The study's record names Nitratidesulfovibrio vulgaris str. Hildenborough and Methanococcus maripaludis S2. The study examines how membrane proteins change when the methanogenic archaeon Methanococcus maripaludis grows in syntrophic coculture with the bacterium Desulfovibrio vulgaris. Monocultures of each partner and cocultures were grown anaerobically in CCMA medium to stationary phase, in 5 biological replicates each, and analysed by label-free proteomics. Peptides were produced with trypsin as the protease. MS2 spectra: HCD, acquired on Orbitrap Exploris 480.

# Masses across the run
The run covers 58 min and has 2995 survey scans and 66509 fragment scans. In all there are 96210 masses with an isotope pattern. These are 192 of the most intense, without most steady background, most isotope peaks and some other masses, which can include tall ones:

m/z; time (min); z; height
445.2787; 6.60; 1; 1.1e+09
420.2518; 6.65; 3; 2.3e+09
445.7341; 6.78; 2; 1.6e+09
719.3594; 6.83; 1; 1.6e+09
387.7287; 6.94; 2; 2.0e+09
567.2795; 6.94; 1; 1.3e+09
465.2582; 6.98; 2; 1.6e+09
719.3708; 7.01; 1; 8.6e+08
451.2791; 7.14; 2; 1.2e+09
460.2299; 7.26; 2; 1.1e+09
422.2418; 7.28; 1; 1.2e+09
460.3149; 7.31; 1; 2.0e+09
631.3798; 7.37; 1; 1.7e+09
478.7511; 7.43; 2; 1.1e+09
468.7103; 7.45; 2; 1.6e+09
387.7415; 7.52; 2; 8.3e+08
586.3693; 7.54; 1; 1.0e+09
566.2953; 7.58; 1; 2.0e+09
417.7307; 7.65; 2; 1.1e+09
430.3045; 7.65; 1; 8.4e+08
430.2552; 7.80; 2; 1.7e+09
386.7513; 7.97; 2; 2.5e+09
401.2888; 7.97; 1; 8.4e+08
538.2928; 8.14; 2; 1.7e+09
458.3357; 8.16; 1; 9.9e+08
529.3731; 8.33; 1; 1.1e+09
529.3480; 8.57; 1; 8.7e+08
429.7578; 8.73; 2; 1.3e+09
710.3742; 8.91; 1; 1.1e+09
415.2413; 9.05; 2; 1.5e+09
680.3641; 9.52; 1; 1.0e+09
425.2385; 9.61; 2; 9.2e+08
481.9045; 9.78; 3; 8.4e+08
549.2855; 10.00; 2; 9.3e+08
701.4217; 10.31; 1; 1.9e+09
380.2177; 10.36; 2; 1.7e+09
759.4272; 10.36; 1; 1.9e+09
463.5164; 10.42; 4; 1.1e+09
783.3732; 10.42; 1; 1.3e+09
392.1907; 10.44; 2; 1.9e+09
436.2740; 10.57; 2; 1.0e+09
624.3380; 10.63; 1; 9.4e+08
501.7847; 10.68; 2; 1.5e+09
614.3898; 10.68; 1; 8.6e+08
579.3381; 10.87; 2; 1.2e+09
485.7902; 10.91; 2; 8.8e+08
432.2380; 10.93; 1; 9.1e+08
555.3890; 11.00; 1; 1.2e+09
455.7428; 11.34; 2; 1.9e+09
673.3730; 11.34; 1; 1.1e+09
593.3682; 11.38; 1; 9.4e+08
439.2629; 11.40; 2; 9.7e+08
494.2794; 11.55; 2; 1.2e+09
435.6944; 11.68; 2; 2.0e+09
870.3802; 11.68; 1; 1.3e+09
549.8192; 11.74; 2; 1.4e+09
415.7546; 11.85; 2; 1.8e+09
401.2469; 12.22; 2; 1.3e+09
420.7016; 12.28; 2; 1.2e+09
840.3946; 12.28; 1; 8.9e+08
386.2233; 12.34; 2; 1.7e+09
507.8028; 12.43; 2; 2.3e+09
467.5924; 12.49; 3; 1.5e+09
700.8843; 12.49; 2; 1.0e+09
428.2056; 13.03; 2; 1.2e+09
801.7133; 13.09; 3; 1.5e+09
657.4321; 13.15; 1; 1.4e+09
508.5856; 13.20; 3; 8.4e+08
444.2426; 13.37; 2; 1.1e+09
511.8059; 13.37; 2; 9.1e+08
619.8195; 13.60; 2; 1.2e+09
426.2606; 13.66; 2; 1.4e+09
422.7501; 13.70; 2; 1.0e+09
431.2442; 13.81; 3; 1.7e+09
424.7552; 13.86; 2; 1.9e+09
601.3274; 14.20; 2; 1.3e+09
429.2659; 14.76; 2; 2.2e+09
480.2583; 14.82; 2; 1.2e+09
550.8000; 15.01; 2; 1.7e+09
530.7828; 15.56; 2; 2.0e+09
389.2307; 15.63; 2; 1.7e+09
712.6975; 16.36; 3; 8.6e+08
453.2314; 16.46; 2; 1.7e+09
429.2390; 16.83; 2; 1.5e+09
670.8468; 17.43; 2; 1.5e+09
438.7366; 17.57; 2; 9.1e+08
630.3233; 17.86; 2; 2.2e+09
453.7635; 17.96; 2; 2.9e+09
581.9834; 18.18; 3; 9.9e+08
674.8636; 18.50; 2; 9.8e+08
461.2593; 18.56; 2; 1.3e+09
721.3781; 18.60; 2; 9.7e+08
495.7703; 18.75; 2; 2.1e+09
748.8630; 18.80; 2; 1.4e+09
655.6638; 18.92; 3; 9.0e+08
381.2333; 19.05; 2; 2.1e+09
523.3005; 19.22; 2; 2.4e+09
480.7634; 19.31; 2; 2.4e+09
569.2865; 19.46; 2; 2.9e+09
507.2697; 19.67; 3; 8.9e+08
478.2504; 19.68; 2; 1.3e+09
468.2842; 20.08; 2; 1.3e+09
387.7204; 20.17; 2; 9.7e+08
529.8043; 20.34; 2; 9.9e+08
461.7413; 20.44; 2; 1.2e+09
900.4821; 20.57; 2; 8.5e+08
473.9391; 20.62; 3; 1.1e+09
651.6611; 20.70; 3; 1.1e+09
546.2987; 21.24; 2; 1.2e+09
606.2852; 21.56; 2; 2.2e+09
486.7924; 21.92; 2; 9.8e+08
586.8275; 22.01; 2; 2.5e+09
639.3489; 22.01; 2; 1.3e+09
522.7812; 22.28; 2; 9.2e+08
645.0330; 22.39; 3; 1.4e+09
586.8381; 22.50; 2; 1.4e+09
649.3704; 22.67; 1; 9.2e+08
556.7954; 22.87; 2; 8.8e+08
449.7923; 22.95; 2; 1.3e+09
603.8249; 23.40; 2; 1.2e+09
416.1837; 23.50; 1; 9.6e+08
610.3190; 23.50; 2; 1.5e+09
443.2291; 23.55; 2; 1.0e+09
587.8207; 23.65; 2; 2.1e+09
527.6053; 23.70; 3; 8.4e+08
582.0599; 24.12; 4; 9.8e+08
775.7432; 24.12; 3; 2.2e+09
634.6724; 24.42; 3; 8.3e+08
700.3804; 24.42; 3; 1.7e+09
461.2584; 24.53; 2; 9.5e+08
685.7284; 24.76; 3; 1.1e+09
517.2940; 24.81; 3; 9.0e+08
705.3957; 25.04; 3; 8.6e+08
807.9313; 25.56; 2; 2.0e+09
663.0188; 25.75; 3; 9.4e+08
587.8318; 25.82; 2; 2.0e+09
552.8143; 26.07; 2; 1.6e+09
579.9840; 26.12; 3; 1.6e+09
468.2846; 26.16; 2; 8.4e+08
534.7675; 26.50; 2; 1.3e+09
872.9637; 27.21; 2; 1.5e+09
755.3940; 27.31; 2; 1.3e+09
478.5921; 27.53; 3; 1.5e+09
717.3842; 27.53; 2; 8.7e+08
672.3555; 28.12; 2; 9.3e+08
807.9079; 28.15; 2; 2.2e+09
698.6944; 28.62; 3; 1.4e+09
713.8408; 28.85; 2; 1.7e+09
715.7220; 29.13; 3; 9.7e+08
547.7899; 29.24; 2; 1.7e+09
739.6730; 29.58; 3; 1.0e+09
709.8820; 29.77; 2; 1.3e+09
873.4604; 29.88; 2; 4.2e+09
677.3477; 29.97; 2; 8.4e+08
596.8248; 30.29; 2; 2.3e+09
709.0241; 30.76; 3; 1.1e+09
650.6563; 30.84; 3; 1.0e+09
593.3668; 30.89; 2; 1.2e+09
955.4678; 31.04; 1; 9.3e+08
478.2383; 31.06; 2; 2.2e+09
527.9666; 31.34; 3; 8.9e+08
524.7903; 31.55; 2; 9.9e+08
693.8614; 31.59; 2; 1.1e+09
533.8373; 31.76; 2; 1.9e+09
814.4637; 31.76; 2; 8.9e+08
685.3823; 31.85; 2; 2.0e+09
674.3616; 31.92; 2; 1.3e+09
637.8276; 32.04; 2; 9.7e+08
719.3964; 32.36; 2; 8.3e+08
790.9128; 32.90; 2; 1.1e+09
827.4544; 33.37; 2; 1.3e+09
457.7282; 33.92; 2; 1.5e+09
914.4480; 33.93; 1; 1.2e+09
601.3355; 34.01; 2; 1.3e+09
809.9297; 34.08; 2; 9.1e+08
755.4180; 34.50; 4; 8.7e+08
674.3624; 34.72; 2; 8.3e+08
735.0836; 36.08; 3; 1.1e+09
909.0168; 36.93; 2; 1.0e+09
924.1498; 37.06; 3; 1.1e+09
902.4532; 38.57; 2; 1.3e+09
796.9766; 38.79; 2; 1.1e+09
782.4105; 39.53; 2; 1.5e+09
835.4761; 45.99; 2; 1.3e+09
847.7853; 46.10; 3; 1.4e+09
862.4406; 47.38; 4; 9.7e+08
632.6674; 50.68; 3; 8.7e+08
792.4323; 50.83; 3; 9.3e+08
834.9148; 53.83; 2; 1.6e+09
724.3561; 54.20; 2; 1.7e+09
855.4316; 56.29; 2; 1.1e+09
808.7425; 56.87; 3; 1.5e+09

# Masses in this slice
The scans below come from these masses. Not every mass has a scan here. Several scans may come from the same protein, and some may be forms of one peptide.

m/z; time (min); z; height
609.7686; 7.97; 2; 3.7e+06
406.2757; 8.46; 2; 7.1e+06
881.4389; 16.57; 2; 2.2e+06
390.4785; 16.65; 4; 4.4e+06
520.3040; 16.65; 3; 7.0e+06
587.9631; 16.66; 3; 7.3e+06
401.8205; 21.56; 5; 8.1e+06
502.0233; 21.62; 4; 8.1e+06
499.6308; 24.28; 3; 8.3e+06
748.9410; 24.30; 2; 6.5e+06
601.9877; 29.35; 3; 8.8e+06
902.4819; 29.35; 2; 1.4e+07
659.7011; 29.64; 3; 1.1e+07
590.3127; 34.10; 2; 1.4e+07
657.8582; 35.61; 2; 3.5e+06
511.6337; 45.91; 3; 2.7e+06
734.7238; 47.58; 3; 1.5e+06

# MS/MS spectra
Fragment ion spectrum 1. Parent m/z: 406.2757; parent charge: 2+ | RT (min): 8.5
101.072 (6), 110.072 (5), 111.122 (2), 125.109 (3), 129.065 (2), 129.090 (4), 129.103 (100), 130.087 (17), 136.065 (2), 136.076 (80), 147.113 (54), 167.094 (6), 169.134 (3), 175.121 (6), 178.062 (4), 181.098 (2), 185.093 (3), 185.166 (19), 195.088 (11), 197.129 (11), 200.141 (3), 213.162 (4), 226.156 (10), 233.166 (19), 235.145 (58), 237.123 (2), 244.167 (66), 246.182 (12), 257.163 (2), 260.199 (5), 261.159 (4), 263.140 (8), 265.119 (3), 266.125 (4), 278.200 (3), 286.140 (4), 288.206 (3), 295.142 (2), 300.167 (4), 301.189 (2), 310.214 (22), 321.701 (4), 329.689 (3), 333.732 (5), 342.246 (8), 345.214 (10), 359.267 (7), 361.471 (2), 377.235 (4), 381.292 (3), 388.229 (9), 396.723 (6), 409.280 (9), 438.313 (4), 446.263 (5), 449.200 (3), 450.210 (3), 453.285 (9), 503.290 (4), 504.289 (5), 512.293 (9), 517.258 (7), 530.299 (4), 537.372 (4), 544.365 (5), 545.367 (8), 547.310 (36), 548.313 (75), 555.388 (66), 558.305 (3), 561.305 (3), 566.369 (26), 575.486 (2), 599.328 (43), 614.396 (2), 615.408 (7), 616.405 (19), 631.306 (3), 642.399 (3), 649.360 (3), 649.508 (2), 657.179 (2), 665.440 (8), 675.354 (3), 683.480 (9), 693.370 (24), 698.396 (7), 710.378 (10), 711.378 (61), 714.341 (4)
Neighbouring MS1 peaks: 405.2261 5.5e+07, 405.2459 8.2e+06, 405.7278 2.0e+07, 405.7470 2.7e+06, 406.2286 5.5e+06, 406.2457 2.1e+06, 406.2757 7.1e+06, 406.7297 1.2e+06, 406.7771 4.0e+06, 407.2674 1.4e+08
What each peak is: y1+ at 147.113, y2+ at 246.182, y3+ at 359.267, b2+ at 226.156, b4+ at 453.285, b5+ at 566.369, b6+ at 665.440, y1-H2O+ at 129.103, y1-NH3+ at 130.087
Suggested sequence: KPLNLVK, probability 90%
Protein: Anhydromevalonate phosphate decarboxylase (MMP1288, Q6LXR1, Methanococcus maripaludis)
Probably mixed in: VYTTTPK, charge 2, m/z 405.23; its peaks: y2+ at 244.167, b2+ at 263.140, y3+ at 345.214, y4+ at 446.263, y5+ at 547.310, y6+ at 710.378

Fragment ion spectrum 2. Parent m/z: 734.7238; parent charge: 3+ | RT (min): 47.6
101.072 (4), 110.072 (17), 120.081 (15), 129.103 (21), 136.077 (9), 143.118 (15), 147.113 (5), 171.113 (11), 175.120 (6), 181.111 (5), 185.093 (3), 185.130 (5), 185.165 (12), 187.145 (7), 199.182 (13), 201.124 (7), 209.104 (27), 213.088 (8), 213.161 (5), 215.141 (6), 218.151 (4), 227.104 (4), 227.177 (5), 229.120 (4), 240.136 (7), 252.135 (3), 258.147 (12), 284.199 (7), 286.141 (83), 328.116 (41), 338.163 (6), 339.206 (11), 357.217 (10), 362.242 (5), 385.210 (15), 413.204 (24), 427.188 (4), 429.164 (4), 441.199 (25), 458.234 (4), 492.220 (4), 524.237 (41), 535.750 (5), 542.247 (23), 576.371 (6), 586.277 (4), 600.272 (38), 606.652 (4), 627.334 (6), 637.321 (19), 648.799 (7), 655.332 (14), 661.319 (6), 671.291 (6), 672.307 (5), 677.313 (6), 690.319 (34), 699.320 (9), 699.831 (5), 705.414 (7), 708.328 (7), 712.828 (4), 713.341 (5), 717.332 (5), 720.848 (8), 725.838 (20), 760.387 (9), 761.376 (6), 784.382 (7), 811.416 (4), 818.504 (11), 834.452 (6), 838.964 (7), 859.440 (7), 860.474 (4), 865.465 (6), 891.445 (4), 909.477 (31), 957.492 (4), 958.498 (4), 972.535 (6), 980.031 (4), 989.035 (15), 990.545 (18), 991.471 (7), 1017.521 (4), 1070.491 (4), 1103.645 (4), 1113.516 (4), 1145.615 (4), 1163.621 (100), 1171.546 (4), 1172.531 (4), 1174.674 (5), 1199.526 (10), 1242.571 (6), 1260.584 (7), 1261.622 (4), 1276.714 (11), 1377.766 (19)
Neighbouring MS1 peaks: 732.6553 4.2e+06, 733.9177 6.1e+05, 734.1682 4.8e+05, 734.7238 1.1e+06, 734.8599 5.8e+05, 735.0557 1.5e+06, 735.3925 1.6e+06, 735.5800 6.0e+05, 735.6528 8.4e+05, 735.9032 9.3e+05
What each peak is: no assignments
Suggested sequence: none found

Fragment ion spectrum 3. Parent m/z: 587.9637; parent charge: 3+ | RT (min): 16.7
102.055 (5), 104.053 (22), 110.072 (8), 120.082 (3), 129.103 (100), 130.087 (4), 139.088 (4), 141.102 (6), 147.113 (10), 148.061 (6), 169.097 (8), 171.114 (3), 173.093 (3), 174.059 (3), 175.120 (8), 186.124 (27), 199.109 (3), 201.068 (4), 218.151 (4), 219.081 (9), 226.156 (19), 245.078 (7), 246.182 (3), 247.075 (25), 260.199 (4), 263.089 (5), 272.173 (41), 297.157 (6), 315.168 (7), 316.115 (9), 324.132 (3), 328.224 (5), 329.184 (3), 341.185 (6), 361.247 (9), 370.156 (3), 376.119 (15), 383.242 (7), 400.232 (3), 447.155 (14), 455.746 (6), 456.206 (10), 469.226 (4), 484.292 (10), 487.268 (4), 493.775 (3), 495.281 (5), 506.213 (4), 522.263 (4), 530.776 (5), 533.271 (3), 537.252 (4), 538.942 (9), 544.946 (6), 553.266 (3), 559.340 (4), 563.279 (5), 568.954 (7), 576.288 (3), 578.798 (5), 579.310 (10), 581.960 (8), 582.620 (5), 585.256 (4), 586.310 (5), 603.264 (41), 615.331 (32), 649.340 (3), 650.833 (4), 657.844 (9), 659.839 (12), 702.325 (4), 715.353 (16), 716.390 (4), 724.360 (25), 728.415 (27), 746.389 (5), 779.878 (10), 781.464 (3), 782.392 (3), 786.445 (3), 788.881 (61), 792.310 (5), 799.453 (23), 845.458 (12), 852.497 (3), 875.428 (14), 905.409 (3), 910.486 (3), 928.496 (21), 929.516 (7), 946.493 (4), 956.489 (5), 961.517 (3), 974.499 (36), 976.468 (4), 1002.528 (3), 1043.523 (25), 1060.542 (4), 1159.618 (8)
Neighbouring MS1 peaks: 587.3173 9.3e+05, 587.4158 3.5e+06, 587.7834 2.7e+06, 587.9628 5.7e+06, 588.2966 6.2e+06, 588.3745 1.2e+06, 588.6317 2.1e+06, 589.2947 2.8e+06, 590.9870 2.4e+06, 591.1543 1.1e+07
What each peak is: y1+ at 148.061, y2+ at 263.089, y4+ at 506.213, y5+ at 603.264, y11++ at 659.839, y12++ at 724.360, y13++ at 788.881, y14+++ at 568.954, b2+ at 186.124, b3+ at 315.168, b9+ at 1060.542, b9++ at 530.776, b10+ at 1159.618, y2-H2O+ at 245.078, y5-H2O+ at 585.256, y11-H2O++ at 650.833, y12-H2O++ at 715.353, y13-H2O++ at 779.878, b2-NH3+ at 169.097, b3-H2O+ at 297.157, b9-NH3+ at 1043.523, b9-NH3++ at 522.263, p-H2O+++ at 581.960, int PKD at 341.185, imm(E) at 102.055, imm(F) at 120.082
Suggested sequence: GKEEFIRAEVPKDDE, probability 99%
Protein: Anhydromevalonate phosphate decarboxylase (MMP1288, Q6LXR1, Methanococcus maripaludis)

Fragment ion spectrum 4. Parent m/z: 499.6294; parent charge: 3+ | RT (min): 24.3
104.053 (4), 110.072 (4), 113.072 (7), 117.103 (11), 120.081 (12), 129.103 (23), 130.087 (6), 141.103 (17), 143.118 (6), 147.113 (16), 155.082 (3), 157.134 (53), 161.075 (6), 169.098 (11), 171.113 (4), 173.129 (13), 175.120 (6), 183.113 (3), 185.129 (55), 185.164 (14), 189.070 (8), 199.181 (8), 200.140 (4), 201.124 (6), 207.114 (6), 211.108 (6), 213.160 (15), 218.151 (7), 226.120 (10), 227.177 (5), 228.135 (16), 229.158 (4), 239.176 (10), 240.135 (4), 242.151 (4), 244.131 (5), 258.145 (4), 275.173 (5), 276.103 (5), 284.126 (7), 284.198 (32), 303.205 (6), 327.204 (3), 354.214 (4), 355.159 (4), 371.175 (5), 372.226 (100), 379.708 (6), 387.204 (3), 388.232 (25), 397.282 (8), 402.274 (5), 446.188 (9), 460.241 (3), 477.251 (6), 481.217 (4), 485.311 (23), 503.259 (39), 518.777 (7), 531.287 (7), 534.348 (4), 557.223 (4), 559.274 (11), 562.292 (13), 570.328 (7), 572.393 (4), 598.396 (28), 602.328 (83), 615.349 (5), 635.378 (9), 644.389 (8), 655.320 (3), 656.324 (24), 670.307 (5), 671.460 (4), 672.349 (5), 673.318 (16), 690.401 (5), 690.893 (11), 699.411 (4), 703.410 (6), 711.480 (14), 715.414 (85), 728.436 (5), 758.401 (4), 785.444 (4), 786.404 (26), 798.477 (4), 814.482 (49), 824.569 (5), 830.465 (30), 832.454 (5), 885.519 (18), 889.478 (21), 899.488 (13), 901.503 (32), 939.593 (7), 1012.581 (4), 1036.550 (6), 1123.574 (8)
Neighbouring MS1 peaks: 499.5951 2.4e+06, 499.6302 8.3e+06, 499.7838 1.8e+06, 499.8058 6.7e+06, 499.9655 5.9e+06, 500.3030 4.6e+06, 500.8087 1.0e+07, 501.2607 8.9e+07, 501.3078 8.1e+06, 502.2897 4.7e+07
What each peak is: y1+ at 147.113, y2+ at 218.151, y3+ at 275.173, y4+ at 372.226, y5+ at 485.311, y6+ at 598.396, y7+ at 711.480, y8+ at 824.569, y9+ at 939.593, y10++ at 534.348, y12++ at 635.378, y13++ at 699.411, b2+ at 228.135, b6+ at 673.318, b7+ at 786.404, b8+ at 899.488, b9+ at 1012.581, y1-H2O+ at 129.103, y1-NH3+ at 130.087, y2-NH3+ at 201.124, y3-NH3+ at 258.145, y4-H2O+ at 354.214, y13-H2O++ at 690.401, y13-NH3++ at 690.893, b2-NH3+ at 211.108, a2+ at 200.140, int PGA at 226.120, int SDKD at 446.188
Suggested sequence: VQSDKDIIIIPGAK, probability 99%
Protein: Anhydromevalonate phosphate decarboxylase (MMP1288, Q6LXR1, Methanococcus maripaludis)
Probably mixed in: LAVLVDGGVR, charge 2, m/z 499.81; its peaks: y1+ at 175.120, b2+ at 185.129, b3+ at 284.198, y4+ at 388.232, b4+ at 397.282, y5+ at 503.259, y6+ at 602.328, y7+ at 715.414, y8+ at 814.482, y9+ at 885.519

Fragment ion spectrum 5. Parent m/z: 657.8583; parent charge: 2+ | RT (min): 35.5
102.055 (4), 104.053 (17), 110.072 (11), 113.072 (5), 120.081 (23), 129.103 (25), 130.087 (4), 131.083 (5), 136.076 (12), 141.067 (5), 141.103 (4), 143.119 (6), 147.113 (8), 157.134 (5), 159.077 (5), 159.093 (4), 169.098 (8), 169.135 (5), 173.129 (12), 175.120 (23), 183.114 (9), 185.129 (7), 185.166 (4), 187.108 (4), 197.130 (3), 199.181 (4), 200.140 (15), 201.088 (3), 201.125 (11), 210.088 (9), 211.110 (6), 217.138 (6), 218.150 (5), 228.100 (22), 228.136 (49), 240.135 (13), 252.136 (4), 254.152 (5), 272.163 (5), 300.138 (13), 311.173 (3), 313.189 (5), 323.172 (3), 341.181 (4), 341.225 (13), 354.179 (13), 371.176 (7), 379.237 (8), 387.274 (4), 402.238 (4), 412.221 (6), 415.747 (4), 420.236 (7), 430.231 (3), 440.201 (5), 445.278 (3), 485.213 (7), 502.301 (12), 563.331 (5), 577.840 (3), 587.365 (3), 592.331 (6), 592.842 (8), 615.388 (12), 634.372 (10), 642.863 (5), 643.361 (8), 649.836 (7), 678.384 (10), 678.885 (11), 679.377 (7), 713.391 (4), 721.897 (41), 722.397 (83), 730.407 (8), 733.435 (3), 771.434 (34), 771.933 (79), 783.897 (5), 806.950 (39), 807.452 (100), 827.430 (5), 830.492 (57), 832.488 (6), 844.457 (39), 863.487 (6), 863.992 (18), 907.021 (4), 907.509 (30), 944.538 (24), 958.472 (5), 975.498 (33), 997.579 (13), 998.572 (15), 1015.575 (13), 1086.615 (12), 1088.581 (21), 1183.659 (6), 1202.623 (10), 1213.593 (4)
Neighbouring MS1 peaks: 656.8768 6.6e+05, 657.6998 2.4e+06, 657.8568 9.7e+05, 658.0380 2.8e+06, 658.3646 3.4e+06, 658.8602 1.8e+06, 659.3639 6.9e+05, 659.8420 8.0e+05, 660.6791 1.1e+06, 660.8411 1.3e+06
What each peak is: y1+ at 175.120, y5+ at 563.331, y6+ at 634.372, y7+ at 733.435, y8+ at 830.492, y8++ at 415.747, y9+ at 944.538, y10+ at 1015.575, y11+ at 1086.615, y12+ at 1183.659, y12++ at 592.331, b3+ at 300.138, b4+ at 371.176, b5+ at 485.213, imm(M) at 104.053, imm(F) at 120.081
Suggested sequence: MPAANPVAFLAGR, probability 99%
Protein: Holo-[acyl-carrier-protein] synthase (acpS, Q72AT2, Nitratidesulfovibrio vulgaris)

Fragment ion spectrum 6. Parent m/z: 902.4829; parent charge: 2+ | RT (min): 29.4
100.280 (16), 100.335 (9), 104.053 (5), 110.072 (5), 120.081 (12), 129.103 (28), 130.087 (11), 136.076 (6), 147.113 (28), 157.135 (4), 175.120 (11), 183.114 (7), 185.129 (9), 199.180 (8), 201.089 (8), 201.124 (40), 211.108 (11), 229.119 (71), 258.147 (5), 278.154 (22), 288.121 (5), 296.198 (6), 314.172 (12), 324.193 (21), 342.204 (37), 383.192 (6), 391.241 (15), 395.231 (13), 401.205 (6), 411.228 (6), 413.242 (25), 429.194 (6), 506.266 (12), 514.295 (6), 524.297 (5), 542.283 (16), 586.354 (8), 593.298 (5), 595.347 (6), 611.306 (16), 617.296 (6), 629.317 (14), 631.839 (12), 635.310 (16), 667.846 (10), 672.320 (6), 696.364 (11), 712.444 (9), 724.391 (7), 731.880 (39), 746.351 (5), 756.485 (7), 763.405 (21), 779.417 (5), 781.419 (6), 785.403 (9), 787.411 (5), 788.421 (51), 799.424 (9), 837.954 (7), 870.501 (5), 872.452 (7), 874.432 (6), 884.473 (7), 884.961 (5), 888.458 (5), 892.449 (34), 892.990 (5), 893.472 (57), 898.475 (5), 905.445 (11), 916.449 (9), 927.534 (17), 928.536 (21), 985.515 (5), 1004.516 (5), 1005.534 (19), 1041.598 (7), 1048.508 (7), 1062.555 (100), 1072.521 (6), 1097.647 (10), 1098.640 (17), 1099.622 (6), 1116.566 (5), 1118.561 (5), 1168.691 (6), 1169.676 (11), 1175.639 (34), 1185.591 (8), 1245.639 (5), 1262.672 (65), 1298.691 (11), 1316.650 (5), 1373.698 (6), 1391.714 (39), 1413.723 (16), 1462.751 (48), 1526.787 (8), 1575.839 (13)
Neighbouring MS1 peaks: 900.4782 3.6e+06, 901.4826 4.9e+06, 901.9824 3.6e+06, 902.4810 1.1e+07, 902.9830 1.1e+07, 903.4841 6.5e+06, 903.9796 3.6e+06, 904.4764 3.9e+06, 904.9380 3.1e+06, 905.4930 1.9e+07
What each peak is: y1+ at 147.113, y2+ at 278.154, y3+ at 391.241, y4+ at 506.266, y5+ at 635.310, y6+ at 763.405, y7+ at 892.449, y8+ at 1005.534, y9+ at 1062.555, y10+ at 1175.639, y11+ at 1262.672, y11++ at 631.839, y12+ at 1391.714, y12++ at 696.364, y13+ at 1462.751, y13++ at 731.880, y14+ at 1575.839, y14++ at 788.421, y15++ at 837.954, b2+ at 229.119, b3+ at 342.204, b4+ at 413.242, b5+ at 542.283, b6+ at 629.317, b8+ at 799.424, b12+ at 1298.691, b13+ at 1413.723, y1-H2O+ at 129.103, y1-NH3+ at 130.087, y5-H2O+ at 617.296, y7-H2O+ at 874.432, y11-NH3+ at 1245.639, y12-H2O+ at 1373.698, y14-H2O++ at 779.417, b2-H2O+ at 211.108, b3-H2O+ at 324.193, b4-H2O+ at 395.231, b6-H2O+ at 611.306, b7-H2O+ at 724.391, b8-H2O+ at 781.419, a2+ at 201.124, p-H2O++ at 893.472, int IA-CO at 157.135, int IA at 185.129, int AE at 201.089, int EK at 258.147, int AES at 288.121, int IAE at 314.172, int IAES at 401.205, imm(M) at 104.053
Suggested sequence: EVIAESLGIEKEDLMK, probability 99%
Protein: Anhydromevalonate phosphate decarboxylase (MMP1288, Q6LXR1, Methanococcus maripaludis)

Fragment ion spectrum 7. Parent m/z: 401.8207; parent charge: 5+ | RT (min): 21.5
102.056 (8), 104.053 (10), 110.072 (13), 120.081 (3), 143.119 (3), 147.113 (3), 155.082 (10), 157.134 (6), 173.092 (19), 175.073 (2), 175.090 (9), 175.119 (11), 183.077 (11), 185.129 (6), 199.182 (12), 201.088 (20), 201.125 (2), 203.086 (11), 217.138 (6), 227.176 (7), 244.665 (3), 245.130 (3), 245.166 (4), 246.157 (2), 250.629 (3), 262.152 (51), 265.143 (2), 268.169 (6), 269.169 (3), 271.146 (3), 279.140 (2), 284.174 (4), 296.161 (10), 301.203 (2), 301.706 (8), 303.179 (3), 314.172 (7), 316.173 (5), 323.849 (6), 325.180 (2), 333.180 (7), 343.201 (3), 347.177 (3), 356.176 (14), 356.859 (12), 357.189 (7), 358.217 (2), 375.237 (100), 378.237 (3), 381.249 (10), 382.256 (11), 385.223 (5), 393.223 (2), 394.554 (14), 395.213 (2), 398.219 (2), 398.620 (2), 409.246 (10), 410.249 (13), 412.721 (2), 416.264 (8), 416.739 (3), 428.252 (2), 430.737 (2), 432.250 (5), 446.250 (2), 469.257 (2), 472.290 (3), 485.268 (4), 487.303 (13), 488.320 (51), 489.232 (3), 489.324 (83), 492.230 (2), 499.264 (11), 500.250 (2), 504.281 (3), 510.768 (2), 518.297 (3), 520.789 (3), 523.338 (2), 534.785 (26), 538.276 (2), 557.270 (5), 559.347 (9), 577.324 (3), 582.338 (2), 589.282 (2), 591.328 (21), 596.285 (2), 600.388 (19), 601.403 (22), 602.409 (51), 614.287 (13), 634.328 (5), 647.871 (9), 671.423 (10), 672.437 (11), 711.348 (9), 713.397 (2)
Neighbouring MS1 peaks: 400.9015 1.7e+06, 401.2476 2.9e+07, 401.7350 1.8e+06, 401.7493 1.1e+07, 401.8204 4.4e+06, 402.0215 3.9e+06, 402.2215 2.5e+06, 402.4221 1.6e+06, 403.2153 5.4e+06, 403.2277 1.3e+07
What each peak is: y1+ at 147.113, y2+ at 284.174, y4+ at 500.250, y4++ at 250.629, y5+ at 557.270, y5++ at 279.140, y6+ at 614.287, y7+ at 711.348, y7++ at 356.176, y8++ at 412.721, y9++ at 469.257, b4++ at 265.143, b6+ at 713.397, b7++ at 430.737, b8++ at 499.264, b8+++ at 333.180, b9++ at 534.785, b9+++ at 356.859, b10++ at 591.328, b10+++ at 394.554, b11++ at 647.871, b11+++ at 432.250, y6-H2O+ at 596.285, p-H2O^5 at 398.219, imm(E) at 102.056, imm(H) at 110.072, imm(F) at 120.081
Suggested sequence: RKEDAIFHALLPGGSEHK, probability 99%
Protein: Anhydromevalonate phosphate decarboxylase (MMP1288, Q6LXR1, Methanococcus maripaludis)
Probably mixed in: MALALGAR, charge 2, m/z 401.74; its peaks: y1+ at 175.119, b2+ at 203.086, y2+ at 246.157, y3+ at 303.179, b3+ at 316.173, y4+ at 416.264, y5+ at 487.303, y6+ at 600.388, y7+ at 671.423

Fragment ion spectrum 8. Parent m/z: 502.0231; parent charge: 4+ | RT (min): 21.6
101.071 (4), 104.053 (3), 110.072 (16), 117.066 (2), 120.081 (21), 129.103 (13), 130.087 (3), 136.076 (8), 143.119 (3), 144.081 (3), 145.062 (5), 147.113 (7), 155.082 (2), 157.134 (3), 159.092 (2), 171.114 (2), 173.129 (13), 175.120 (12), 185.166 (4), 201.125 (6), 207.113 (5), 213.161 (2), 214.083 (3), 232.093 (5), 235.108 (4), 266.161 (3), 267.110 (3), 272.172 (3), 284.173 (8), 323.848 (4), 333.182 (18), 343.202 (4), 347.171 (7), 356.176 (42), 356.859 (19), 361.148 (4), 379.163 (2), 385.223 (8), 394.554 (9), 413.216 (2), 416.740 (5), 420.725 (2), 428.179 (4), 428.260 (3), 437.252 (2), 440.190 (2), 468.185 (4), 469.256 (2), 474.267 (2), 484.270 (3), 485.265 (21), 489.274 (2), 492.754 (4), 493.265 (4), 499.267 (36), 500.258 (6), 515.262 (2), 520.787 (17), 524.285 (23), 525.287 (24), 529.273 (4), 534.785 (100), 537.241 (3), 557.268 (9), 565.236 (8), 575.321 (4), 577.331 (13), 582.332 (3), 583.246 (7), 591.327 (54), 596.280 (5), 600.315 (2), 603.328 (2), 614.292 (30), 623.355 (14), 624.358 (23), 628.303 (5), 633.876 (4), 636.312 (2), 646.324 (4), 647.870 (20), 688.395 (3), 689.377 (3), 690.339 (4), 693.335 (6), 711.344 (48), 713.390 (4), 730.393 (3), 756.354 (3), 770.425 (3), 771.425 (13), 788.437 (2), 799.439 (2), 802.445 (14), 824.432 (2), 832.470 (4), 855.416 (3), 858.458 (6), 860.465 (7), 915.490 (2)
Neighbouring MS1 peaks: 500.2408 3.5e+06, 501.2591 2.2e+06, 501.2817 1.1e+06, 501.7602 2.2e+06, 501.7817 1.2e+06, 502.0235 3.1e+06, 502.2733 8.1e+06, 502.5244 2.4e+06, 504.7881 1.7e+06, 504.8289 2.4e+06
Same neutral mass as scan 7, in a different charge state and at about the same time. Recurring here: that scan's b11++, y1+, y2+, y5+, y6+, y7+, y7++ and y9++.
What each peak is: y1+ at 147.113, y2+ at 284.173, y3+ at 413.216, y3++ at 207.113, y5+ at 557.268, y6+ at 614.292, y7+ at 711.344, y7++ at 356.176, y8+ at 824.432, y9++ at 469.256, b4+ at 529.273, b5+ at 600.315, b6+ at 713.390, b7+ at 860.465, b8++ at 499.267, b8+++ at 333.182, b9++ at 534.785, b9+++ at 356.859, b10++ at 591.327, b10+++ at 394.554, b11++ at 647.870, y1-H2O+ at 129.103, y1-NH3+ at 130.087, y2-H2O+ at 266.161, y6-H2O+ at 596.280, y7-H2O+ at 693.335, y7-H2O++ at 347.171, y14-NH3++ at 730.393, a7+ at 832.470, int GS-CO at 117.066, int GS at 145.062, int PG at 155.082, int EH at 267.110, int PGGSE at 428.179, int PGGSEH at 565.236, imm(H) at 110.072, imm(F) at 120.081
Suggested sequence: RKEDAIFHALLPGGSEHK, probability 99%
Protein: Anhydromevalonate phosphate decarboxylase (MMP1288, Q6LXR1, Methanococcus maripaludis)

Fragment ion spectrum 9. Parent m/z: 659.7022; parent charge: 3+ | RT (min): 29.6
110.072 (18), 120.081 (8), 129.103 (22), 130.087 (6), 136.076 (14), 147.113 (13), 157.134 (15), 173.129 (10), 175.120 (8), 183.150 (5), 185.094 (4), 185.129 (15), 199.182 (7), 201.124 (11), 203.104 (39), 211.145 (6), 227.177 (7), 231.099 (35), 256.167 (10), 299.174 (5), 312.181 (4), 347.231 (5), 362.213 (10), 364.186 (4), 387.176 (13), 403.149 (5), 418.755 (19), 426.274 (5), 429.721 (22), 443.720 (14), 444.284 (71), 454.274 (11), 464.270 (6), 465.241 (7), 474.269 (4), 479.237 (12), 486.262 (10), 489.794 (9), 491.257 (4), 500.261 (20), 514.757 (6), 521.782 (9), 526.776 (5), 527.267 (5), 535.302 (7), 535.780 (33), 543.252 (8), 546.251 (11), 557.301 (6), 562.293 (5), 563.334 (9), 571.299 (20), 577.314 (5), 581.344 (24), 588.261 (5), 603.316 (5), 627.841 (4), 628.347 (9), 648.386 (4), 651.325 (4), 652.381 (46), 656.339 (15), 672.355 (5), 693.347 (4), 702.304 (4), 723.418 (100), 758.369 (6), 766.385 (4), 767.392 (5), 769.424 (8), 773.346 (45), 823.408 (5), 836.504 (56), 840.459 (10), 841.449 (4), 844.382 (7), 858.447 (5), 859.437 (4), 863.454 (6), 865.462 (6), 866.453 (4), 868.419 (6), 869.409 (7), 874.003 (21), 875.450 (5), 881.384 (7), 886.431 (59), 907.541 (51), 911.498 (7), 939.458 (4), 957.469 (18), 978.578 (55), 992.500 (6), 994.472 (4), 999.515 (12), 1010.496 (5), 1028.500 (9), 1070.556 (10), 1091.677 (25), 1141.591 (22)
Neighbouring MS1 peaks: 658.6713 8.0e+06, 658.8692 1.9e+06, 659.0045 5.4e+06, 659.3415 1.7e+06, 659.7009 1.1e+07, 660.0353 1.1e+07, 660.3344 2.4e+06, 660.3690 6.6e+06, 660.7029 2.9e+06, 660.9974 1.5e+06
What each peak is: y1+ at 147.113, y3+ at 347.231, y4+ at 444.284, y5+ at 581.344, y6+ at 652.381, y7+ at 723.418, y7++ at 362.213, y8+ at 836.504, y8++ at 418.755, y9+ at 907.541, y9++ at 454.274, y10+ at 978.578, y10++ at 489.794, y18++ at 874.003, b2+ at 231.099, b4+ at 403.149, b6+ at 588.261, b7+ at 702.304, b8+ at 773.346, b8++ at 387.176, b9+ at 886.431, b9++ at 443.720, b10+ at 999.515, b10++ at 500.261, b11+ at 1070.556, b11++ at 535.780, b12+ at 1141.591, b12++ at 571.299, b13++ at 627.841, y1-H2O+ at 129.103, y1-NH3+ at 130.087, y4-H2O+ at 426.274, y5-H2O+ at 563.334, b9-H2O+ at 868.419, b9-NH3+ at 869.409, b10-H2O++ at 491.257, b11-H2O++ at 526.776, b11-NH3++ at 527.267, b12-H2O++ at 562.293, a2+ at 203.104, int AI-CO at 157.134, int SL-CO at 173.129, int PS at 185.094, int AI at 185.129, int IL-CO at 199.182, int SL at 201.124, int IL at 227.177, int LAA at 256.167, int NAI at 299.174, imm(H) at 110.072
Suggested sequence: TEGDGKNAILAALAAHPSLK, probability 99%
Protein: Anhydromevalonate phosphate decarboxylase (MMP1288, Q6LXR1, Methanococcus maripaludis)

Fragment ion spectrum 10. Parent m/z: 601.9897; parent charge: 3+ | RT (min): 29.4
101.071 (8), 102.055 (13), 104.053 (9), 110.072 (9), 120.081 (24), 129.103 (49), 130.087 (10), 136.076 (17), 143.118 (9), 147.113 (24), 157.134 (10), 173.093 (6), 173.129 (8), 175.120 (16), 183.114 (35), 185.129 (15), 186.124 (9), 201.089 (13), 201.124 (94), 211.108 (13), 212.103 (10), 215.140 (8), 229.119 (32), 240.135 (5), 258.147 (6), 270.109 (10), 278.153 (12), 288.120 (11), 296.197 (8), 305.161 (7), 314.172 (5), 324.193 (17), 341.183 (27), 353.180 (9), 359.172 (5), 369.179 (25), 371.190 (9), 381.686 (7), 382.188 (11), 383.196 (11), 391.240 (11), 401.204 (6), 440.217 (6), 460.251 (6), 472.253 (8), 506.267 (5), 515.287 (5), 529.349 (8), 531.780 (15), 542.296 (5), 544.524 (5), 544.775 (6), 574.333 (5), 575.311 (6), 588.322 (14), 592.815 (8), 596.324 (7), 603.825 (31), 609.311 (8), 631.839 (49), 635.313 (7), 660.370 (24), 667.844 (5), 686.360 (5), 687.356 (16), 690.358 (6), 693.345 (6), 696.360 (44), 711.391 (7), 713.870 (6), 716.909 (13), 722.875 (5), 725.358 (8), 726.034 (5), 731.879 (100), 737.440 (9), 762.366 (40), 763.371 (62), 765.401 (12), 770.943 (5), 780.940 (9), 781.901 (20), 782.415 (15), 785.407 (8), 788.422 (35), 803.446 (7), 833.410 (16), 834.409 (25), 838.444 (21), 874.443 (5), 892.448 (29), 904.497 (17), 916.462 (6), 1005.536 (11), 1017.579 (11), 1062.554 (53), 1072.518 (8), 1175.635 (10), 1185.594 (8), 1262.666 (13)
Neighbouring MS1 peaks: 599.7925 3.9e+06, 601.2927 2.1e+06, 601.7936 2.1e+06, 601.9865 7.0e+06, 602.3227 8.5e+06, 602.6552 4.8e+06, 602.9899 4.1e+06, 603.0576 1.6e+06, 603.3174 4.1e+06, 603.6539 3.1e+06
The same neutral mass as scan 6, at another charge and at about the same time. Recurring here: that scan's y8+, y9+, y10+, y11+, y11++, y12++, y13++ and y14++.
What each peak is: y1+ at 147.113, y2+ at 278.153, y3+ at 391.240, y4+ at 506.267, y5+ at 635.313, y7+ at 892.448, y8+ at 1005.536, y9+ at 1062.554, y9++ at 531.780, y10+ at 1175.635, y10++ at 588.322, y11+ at 1262.666, y11++ at 631.839, y12++ at 696.360, y13++ at 731.879, y14++ at 788.422, b2+ at 229.119, y1-H2O+ at 129.103, y1-NH3+ at 130.087, y7-H2O+ at 874.443, y12-H2O++ at 687.356, y13-H2O++ at 722.875, b2-H2O+ at 211.108, b3-H2O+ at 324.193, a1+ at 102.055, a2+ at 201.124, int IA-CO at 157.134, int AE-CO at 173.093, int IA at 185.129, int AE at 201.089, int EK-H2O at 240.135, int EK at 258.147, int AES-H2O at 270.109, int AES at 288.120, int IAE at 314.172, int IAES at 401.204, imm(M) at 104.053
Suggested sequence: EVIAESLGIEKEDLMK, probability 99%
Protein: Anhydromevalonate phosphate decarboxylase (MMP1288, Q6LXR1, Methanococcus maripaludis)
Probably mixed in: EVPNFYNAKEEFGIGVHEAPR, charge 4, m/z 601.55; its peaks: y1+ at 175.120, b4+ at 440.217, y4+ at 472.253, y5+ at 609.311, y7+ at 765.401

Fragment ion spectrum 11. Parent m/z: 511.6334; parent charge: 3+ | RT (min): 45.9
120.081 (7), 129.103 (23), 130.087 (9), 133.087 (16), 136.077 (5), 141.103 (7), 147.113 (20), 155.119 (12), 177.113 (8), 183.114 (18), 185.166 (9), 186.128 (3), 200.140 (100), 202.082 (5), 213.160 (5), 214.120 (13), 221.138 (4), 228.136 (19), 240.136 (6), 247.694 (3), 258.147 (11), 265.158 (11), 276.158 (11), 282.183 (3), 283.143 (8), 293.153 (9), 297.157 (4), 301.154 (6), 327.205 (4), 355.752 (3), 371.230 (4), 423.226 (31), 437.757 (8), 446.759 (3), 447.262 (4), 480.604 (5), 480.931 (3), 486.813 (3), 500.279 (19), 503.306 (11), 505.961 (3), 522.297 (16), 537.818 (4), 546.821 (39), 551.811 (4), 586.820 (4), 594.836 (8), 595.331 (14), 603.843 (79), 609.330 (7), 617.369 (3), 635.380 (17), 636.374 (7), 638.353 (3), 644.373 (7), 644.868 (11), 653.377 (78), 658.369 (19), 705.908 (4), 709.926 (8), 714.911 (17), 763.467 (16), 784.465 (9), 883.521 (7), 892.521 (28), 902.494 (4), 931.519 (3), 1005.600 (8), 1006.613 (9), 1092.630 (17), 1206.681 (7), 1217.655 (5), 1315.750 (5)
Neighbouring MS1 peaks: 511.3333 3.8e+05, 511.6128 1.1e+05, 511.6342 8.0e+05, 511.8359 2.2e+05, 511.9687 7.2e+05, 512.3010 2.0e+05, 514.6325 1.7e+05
What each peak is: y1+ at 147.113, y2+ at 276.158, y3+ at 423.226, y4+ at 522.297, y5+ at 635.380, y6+ at 763.467, y7+ at 892.521, y7++ at 446.759, y8+ at 1005.600, y8++ at 503.306, y9+ at 1092.630, y9++ at 546.821, y10+ at 1206.681, y10++ at 603.843, y11++ at 653.377, y12++ at 709.926, b2+ at 228.136, b3+ at 327.205, y1-H2O+ at 129.103, y1-NH3+ at 130.087, y2-H2O+ at 258.147, y5-H2O+ at 617.369, y7-H2O++ at 437.757, y9-H2O++ at 537.818, y10-H2O++ at 594.836, y10-NH3++ at 595.331, y11-H2O++ at 644.373, y11-NH3++ at 644.868, a2+ at 200.140, p-NH3+++ at 505.961, int LV-CO at 185.166, int NS at 202.082, int LV at 213.160, int VN at 214.120, int VNS-H2O at 283.143, int VNS at 301.154, int IEK at 371.230, imm(F) at 120.081, y7++ 13C at 447.262
Suggested sequence: NLVNSIEKLVFEK, probability 50% / NIVNSIEKLVFEK, probability 50%
Mass alone cannot separate the I and L versions.
Protein: Anhydromevalonate phosphate decarboxylase (MMP1288, Q6LXR1, Methanococcus maripaludis)

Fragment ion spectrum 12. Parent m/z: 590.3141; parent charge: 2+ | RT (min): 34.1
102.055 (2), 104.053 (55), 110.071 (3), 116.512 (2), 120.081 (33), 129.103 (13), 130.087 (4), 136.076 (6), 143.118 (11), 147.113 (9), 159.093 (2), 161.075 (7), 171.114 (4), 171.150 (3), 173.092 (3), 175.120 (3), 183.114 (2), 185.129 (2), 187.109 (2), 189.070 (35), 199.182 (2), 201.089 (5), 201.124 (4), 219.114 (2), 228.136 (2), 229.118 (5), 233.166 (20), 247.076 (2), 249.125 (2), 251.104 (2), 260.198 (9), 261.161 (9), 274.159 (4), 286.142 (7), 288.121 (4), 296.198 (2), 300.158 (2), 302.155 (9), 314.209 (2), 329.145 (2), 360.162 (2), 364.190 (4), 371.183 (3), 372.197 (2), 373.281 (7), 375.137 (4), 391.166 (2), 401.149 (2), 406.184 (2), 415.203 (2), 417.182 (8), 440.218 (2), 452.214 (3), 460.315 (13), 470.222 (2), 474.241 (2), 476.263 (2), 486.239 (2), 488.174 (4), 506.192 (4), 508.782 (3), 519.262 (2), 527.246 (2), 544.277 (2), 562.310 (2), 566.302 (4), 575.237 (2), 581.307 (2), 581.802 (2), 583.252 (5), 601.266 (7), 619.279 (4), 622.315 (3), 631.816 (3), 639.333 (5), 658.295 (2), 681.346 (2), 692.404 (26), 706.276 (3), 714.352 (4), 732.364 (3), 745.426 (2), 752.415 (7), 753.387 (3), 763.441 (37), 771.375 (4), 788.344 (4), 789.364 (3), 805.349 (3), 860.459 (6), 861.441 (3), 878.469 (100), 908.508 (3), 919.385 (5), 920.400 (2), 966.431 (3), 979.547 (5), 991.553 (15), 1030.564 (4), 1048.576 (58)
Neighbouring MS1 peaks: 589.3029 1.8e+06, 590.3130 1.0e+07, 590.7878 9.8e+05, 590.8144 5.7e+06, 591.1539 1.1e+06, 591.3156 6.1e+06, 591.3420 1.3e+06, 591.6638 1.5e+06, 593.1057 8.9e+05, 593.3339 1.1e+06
What each peak is: y1+ at 147.113, y2+ at 260.198, y3+ at 373.281, y4+ at 460.315, y6+ at 692.404, y7+ at 763.441, y8+ at 878.469, y9+ at 991.553, y10+ at 1048.576, b2+ at 189.070, b3+ at 302.155, b4+ at 417.182, y1-H2O+ at 129.103, y1-NH3+ at 130.087, y7-H2O+ at 745.426, y8-H2O+ at 860.459, y8-NH3+ at 861.441, y10-H2O+ at 1030.564, a2+ at 161.075, a3+ at 274.159, p-H2O++ at 581.307, p-NH3++ at 581.802, int GI-CO at 143.118, int GI at 171.114, int AT at 173.092, int SL-H2O at 183.114, int SL at 201.124, int ID at 229.118, int GID at 286.142, int DAT at 288.121, int SLL-H2O at 296.198, int IDA at 300.158, int SLL at 314.209, int ATMS at 391.166, imm(M) at 104.053
Suggested sequence: MGIDATMSLLK, probability 99%
Protein: Anhydromevalonate phosphate decarboxylase (MMP1288, Q6LXR1, Methanococcus maripaludis)

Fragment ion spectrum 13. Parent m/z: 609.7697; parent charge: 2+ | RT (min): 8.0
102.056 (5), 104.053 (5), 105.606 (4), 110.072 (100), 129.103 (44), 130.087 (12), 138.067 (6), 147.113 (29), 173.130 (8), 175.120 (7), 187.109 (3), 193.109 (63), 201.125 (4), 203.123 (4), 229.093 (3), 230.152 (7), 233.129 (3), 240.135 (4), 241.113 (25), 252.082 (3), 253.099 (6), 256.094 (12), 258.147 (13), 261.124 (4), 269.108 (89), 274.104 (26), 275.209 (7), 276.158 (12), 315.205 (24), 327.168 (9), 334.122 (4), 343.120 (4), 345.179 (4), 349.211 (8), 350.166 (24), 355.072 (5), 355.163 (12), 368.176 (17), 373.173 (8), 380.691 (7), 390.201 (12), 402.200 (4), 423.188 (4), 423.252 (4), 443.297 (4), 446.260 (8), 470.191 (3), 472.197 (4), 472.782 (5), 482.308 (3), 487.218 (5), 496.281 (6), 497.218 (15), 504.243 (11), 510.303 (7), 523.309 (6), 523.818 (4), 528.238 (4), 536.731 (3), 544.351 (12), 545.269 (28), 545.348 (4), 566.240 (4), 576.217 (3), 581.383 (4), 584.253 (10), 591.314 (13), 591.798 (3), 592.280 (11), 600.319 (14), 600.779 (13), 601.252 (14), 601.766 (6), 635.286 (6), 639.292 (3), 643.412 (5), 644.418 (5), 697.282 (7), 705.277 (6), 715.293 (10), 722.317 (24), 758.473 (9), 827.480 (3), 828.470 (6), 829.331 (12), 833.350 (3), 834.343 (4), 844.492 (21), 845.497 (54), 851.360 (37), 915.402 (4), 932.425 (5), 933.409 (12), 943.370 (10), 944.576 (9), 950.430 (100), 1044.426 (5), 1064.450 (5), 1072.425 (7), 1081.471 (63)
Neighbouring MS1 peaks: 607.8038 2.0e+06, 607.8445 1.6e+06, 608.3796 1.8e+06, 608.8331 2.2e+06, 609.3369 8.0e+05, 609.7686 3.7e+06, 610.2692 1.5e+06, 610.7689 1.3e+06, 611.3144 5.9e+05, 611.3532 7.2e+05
What each peak is: y1+ at 147.113, y2+ at 276.158, y3+ at 390.201, y4+ at 504.243, y5+ at 635.286, y6+ at 722.317, y7+ at 851.360, y8+ at 950.430, y9+ at 1081.471, b2+ at 269.108, b3+ at 368.176, b4+ at 497.218, b5+ at 584.253, b6+ at 715.293, b7+ at 829.331, b8+ at 943.370, b8++ at 472.197, b9+ at 1072.425, y1-H2O+ at 129.103, y1-NH3+ at 130.087, y2-H2O+ at 258.147, y3-NH3+ at 373.173, y4-NH3+ at 487.218, y7-H2O+ at 833.350, y7-NH3+ at 834.343, y8-H2O+ at 932.425, y8-NH3+ at 933.409, y9-NH3+ at 1064.450, b3-H2O+ at 350.166, b5-H2O+ at 566.240, b6-H2O+ at 697.282, a2+ at 241.113, a9+ at 1044.426, p-NH3++ at 601.252, int NN at 229.093, imm(E) at 102.056, imm(M) at 104.053, imm(H) at 110.072
Suggested sequence: HMVESMNNEK, probability 99%
Protein: Anhydromevalonate phosphate decarboxylase (MMP1288, Q6LXR1, Methanococcus maripaludis)
Probably mixed in: GDTVSNVTKPAK, charge 2, m/z 608.83; its peaks: b3+ at 274.104, y3+ at 315.205, y4+ at 443.297, y5+ at 544.351, y6+ at 643.412, y8+ at 844.492

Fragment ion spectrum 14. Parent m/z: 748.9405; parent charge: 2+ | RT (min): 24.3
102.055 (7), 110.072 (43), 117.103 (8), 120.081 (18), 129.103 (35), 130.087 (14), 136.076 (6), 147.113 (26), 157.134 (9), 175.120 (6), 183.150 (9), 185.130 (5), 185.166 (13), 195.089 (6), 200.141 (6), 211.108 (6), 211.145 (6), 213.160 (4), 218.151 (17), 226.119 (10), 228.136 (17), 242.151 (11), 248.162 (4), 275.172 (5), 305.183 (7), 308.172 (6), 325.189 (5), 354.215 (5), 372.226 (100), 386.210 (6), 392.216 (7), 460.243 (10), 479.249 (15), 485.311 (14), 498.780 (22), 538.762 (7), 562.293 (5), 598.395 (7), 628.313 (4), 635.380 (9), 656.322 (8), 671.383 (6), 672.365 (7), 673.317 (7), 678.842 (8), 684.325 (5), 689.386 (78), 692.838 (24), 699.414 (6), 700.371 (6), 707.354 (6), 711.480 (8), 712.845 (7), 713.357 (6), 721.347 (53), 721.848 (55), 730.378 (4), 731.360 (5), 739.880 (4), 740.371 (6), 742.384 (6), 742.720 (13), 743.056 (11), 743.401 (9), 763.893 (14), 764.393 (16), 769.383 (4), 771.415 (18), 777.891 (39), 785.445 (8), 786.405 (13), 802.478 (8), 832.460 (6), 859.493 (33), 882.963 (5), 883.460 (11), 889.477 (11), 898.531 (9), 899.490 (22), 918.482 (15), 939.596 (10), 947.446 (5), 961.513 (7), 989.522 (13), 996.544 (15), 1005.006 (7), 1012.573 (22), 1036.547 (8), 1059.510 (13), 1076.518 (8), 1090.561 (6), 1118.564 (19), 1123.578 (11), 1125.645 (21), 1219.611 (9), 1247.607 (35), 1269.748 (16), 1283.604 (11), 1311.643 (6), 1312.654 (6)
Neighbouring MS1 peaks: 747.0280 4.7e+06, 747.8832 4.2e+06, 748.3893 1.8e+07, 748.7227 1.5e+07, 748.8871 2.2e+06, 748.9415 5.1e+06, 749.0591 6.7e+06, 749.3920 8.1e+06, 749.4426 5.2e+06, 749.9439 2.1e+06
The same neutral mass as scan 4, at another charge and at about the same time. Recurring here: that scan's y3+, y4+, y5+, y6+, y7+, y9+, y12++ and y13++.
What each peak is: y1+ at 147.113, y2+ at 218.151, y3+ at 275.172, y4+ at 372.226, y5+ at 485.311, y6+ at 598.395, y7+ at 711.480, y9+ at 939.596, y12+ at 1269.748, y12++ at 635.380, y13++ at 699.414, b2+ at 228.136, b6+ at 673.317, b7+ at 786.405, b8+ at 899.490, b9+ at 1012.573, y1-H2O+ at 129.103, y1-NH3+ at 130.087, y4-H2O+ at 354.215, b2-NH3+ at 211.108, b7-NH3+ at 769.383, a2+ at 200.141, int PGA at 226.119
Suggested sequence: VQSDKDIIIIPGAK, probability 99%
Protein: Anhydromevalonate phosphate decarboxylase (MMP1288, Q6LXR1, Methanococcus maripaludis)
Probably mixed in: SRTQLNAFAEEHGIPISSSAK, charge 3, m/z 748.39; its peaks: y3+ at 305.183, y4+ at 392.216, y5+ at 479.249, y7+ at 689.386, b7+ at 771.415, y9+ at 859.493, b8+ at 918.482, b9+ at 989.522, b10+ at 1118.564, b11+ at 1247.607

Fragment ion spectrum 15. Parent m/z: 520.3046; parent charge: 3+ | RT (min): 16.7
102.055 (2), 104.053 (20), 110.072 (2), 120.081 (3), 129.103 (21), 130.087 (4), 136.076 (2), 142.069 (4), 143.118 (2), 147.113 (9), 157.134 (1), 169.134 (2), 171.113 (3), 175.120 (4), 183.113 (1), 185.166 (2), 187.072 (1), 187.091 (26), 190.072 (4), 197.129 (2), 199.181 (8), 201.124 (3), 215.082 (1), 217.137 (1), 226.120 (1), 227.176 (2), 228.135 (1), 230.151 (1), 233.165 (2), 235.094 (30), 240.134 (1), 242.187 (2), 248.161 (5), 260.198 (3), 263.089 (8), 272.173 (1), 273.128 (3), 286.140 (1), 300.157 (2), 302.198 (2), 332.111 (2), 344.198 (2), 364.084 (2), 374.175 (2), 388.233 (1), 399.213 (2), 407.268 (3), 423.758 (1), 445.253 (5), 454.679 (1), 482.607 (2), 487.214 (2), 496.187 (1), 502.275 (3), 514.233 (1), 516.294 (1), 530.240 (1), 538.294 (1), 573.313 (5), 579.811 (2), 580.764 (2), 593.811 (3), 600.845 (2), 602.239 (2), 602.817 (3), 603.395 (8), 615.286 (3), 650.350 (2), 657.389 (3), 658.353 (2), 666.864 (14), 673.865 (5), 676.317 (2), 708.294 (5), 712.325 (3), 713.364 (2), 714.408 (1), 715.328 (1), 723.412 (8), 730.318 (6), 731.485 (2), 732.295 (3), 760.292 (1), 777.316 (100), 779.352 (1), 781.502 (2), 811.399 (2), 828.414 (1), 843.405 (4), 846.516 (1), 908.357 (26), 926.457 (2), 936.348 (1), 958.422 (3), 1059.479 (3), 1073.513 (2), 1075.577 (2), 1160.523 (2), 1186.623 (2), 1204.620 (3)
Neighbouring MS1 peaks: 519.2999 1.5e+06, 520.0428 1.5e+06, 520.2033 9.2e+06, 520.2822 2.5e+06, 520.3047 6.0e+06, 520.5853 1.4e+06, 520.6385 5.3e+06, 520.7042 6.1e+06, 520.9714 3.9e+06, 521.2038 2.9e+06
What each peak is: y1+ at 147.113, y2+ at 260.198, y3+ at 407.268, y5+ at 603.395, y5++ at 302.198, y6+ at 731.485, y7+ at 846.516, y7++ at 423.758, y9+ at 1075.577, y9++ at 538.294, y10+ at 1204.620, y10++ at 602.817, y11++ at 666.864, y12++ at 723.412, y12+++ at 482.607, b2+ at 227.176, b7+ at 828.414, b11++ at 650.350, y1-H2O+ at 129.103, y1-NH3+ at 130.087, y2-H2O+ at 242.187, y10-H2O+ at 1186.623, y10-H2O++ at 593.811, y11-NH3++ at 658.353, y12-H2O++ at 714.408, b3-H2O++ at 169.134, b7-NH3+ at 811.399, a2+ at 199.181, imm(E) at 102.055, imm(F) at 120.081
Suggested sequence: ILKENDDKPVFIK, probability 99%
Protein: Anhydromevalonate phosphate decarboxylase (MMP1288, Q6LXR1, Methanococcus maripaludis)
Probably mixed in: LGEVTTDLDTDSHR, charge 3, m/z 520.25; its peaks: b2+ at 171.113, y1+ at 175.120, b3+ at 300.157, y3+ at 399.213, y5+ at 615.286, y6+ at 730.318, y8+ at 958.422, y9+ at 1059.479, y10+ at 1160.523

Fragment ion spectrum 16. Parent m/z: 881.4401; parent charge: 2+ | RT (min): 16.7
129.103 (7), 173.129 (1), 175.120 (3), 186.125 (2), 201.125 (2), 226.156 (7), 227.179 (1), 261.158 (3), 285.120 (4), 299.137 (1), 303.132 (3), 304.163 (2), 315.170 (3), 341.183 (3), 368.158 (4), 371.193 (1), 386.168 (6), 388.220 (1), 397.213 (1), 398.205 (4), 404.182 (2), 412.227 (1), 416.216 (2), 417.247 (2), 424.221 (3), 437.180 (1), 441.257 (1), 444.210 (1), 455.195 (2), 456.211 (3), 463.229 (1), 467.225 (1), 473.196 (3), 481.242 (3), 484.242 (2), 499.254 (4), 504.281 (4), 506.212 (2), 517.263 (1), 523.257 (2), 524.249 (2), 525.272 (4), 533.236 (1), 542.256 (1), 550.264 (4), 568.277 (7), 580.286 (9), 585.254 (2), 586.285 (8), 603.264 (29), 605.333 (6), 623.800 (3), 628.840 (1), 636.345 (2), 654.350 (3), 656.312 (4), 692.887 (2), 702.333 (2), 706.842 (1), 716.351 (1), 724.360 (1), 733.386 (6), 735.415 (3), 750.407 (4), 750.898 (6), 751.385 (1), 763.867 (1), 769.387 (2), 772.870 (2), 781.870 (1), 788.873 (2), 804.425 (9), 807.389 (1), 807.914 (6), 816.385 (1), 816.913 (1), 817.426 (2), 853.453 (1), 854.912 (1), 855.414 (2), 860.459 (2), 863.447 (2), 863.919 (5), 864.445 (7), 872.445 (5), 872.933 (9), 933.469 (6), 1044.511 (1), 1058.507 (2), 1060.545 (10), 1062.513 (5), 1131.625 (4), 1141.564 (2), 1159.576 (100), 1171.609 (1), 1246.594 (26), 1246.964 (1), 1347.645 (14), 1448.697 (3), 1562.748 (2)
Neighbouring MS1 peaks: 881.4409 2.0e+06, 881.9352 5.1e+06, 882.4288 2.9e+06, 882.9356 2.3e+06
Same neutral mass as scan 3, in a different charge state and at about the same time. Shared peaks include scan 3's b2+, b3+, b9+, y4+, y5+, y12++ and y13++.
What each peak is: y4+ at 506.212, y5+ at 603.264, y6+ at 702.333, y9+ at 1058.507, y10+ at 1171.609, y12++ at 724.360, y13++ at 788.873, b2+ at 186.125, b3+ at 315.170, b4+ at 444.210, b7+ at 860.459, b9+ at 1060.545, b11++ at 628.840, b12++ at 692.887, b13++ at 750.407, b14++ at 807.914, y5-H2O+ at 585.254, a4+ at 416.216, p-H2O++ at 872.445, p-NH3++ at 872.933
Suggested sequence: GKEEFIRAEVPKDDE, probability 98%
Protein: Anhydromevalonate phosphate decarboxylase (MMP1288, Q6LXR1, Methanococcus maripaludis)

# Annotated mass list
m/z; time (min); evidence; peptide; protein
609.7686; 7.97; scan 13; HMVESMNNEK; Anhydromevalonate phosphate decarboxylase (Q6LXR1)
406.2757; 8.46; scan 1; KPLNLVK; Anhydromevalonate phosphate decarboxylase (Q6LXR1)
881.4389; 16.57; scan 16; GKEEFIRAEVPKDDE; Anhydromevalonate phosphate decarboxylase (Q6LXR1)
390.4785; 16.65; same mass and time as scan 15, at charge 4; ILKENDDKPVFIK; Anhydromevalonate phosphate decarboxylase (Q6LXR1)
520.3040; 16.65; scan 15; ILKENDDKPVFIK; Anhydromevalonate phosphate decarboxylase (Q6LXR1)
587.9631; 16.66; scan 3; GKEEFIRAEVPKDDE; Anhydromevalonate phosphate decarboxylase (Q6LXR1)
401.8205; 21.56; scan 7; RKEDAIFHALLPGGSEHK; Anhydromevalonate phosphate decarboxylase (Q6LXR1)
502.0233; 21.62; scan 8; RKEDAIFHALLPGGSEHK; Anhydromevalonate phosphate decarboxylase (Q6LXR1)
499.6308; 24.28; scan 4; VQSDKDIIIIPGAK; Anhydromevalonate phosphate decarboxylase (Q6LXR1)
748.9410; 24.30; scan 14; VQSDKDIIIIPGAK; Anhydromevalonate phosphate decarboxylase (Q6LXR1)
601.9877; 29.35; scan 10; EVIAESLGIEKEDLMK; Anhydromevalonate phosphate decarboxylase (Q6LXR1)
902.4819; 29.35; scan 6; EVIAESLGIEKEDLMK; Anhydromevalonate phosphate decarboxylase (Q6LXR1)
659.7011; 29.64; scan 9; TEGDGKNAILAALAAHPSLK; Anhydromevalonate phosphate decarboxylase (Q6LXR1)
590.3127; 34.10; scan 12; MGIDATMSLLK; Anhydromevalonate phosphate decarboxylase (Q6LXR1)
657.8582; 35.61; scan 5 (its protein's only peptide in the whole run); MPAANPVAFLAGR; acpS (rests on one peptide)
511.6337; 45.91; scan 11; NLVNSIEKLVFEK (I or L uncertain); Anhydromevalonate phosphate decarboxylase (Q6LXR1)
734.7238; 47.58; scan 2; not assigned; -

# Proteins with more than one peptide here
- Scans 1, 3, 4, 6, 7, 8, 9, 10, 11, 12, 13, 14, 15 and 16: 10 peptides of Anhydromevalonate phosphate decarboxylase (MMP1288, Q6LXR1, Methanococcus maripaludis). These scans cover residues 4-16, 26-38, 53-78, 205-211, 263-280, 325-344, 369-382 and 400-425 of its 425 residues.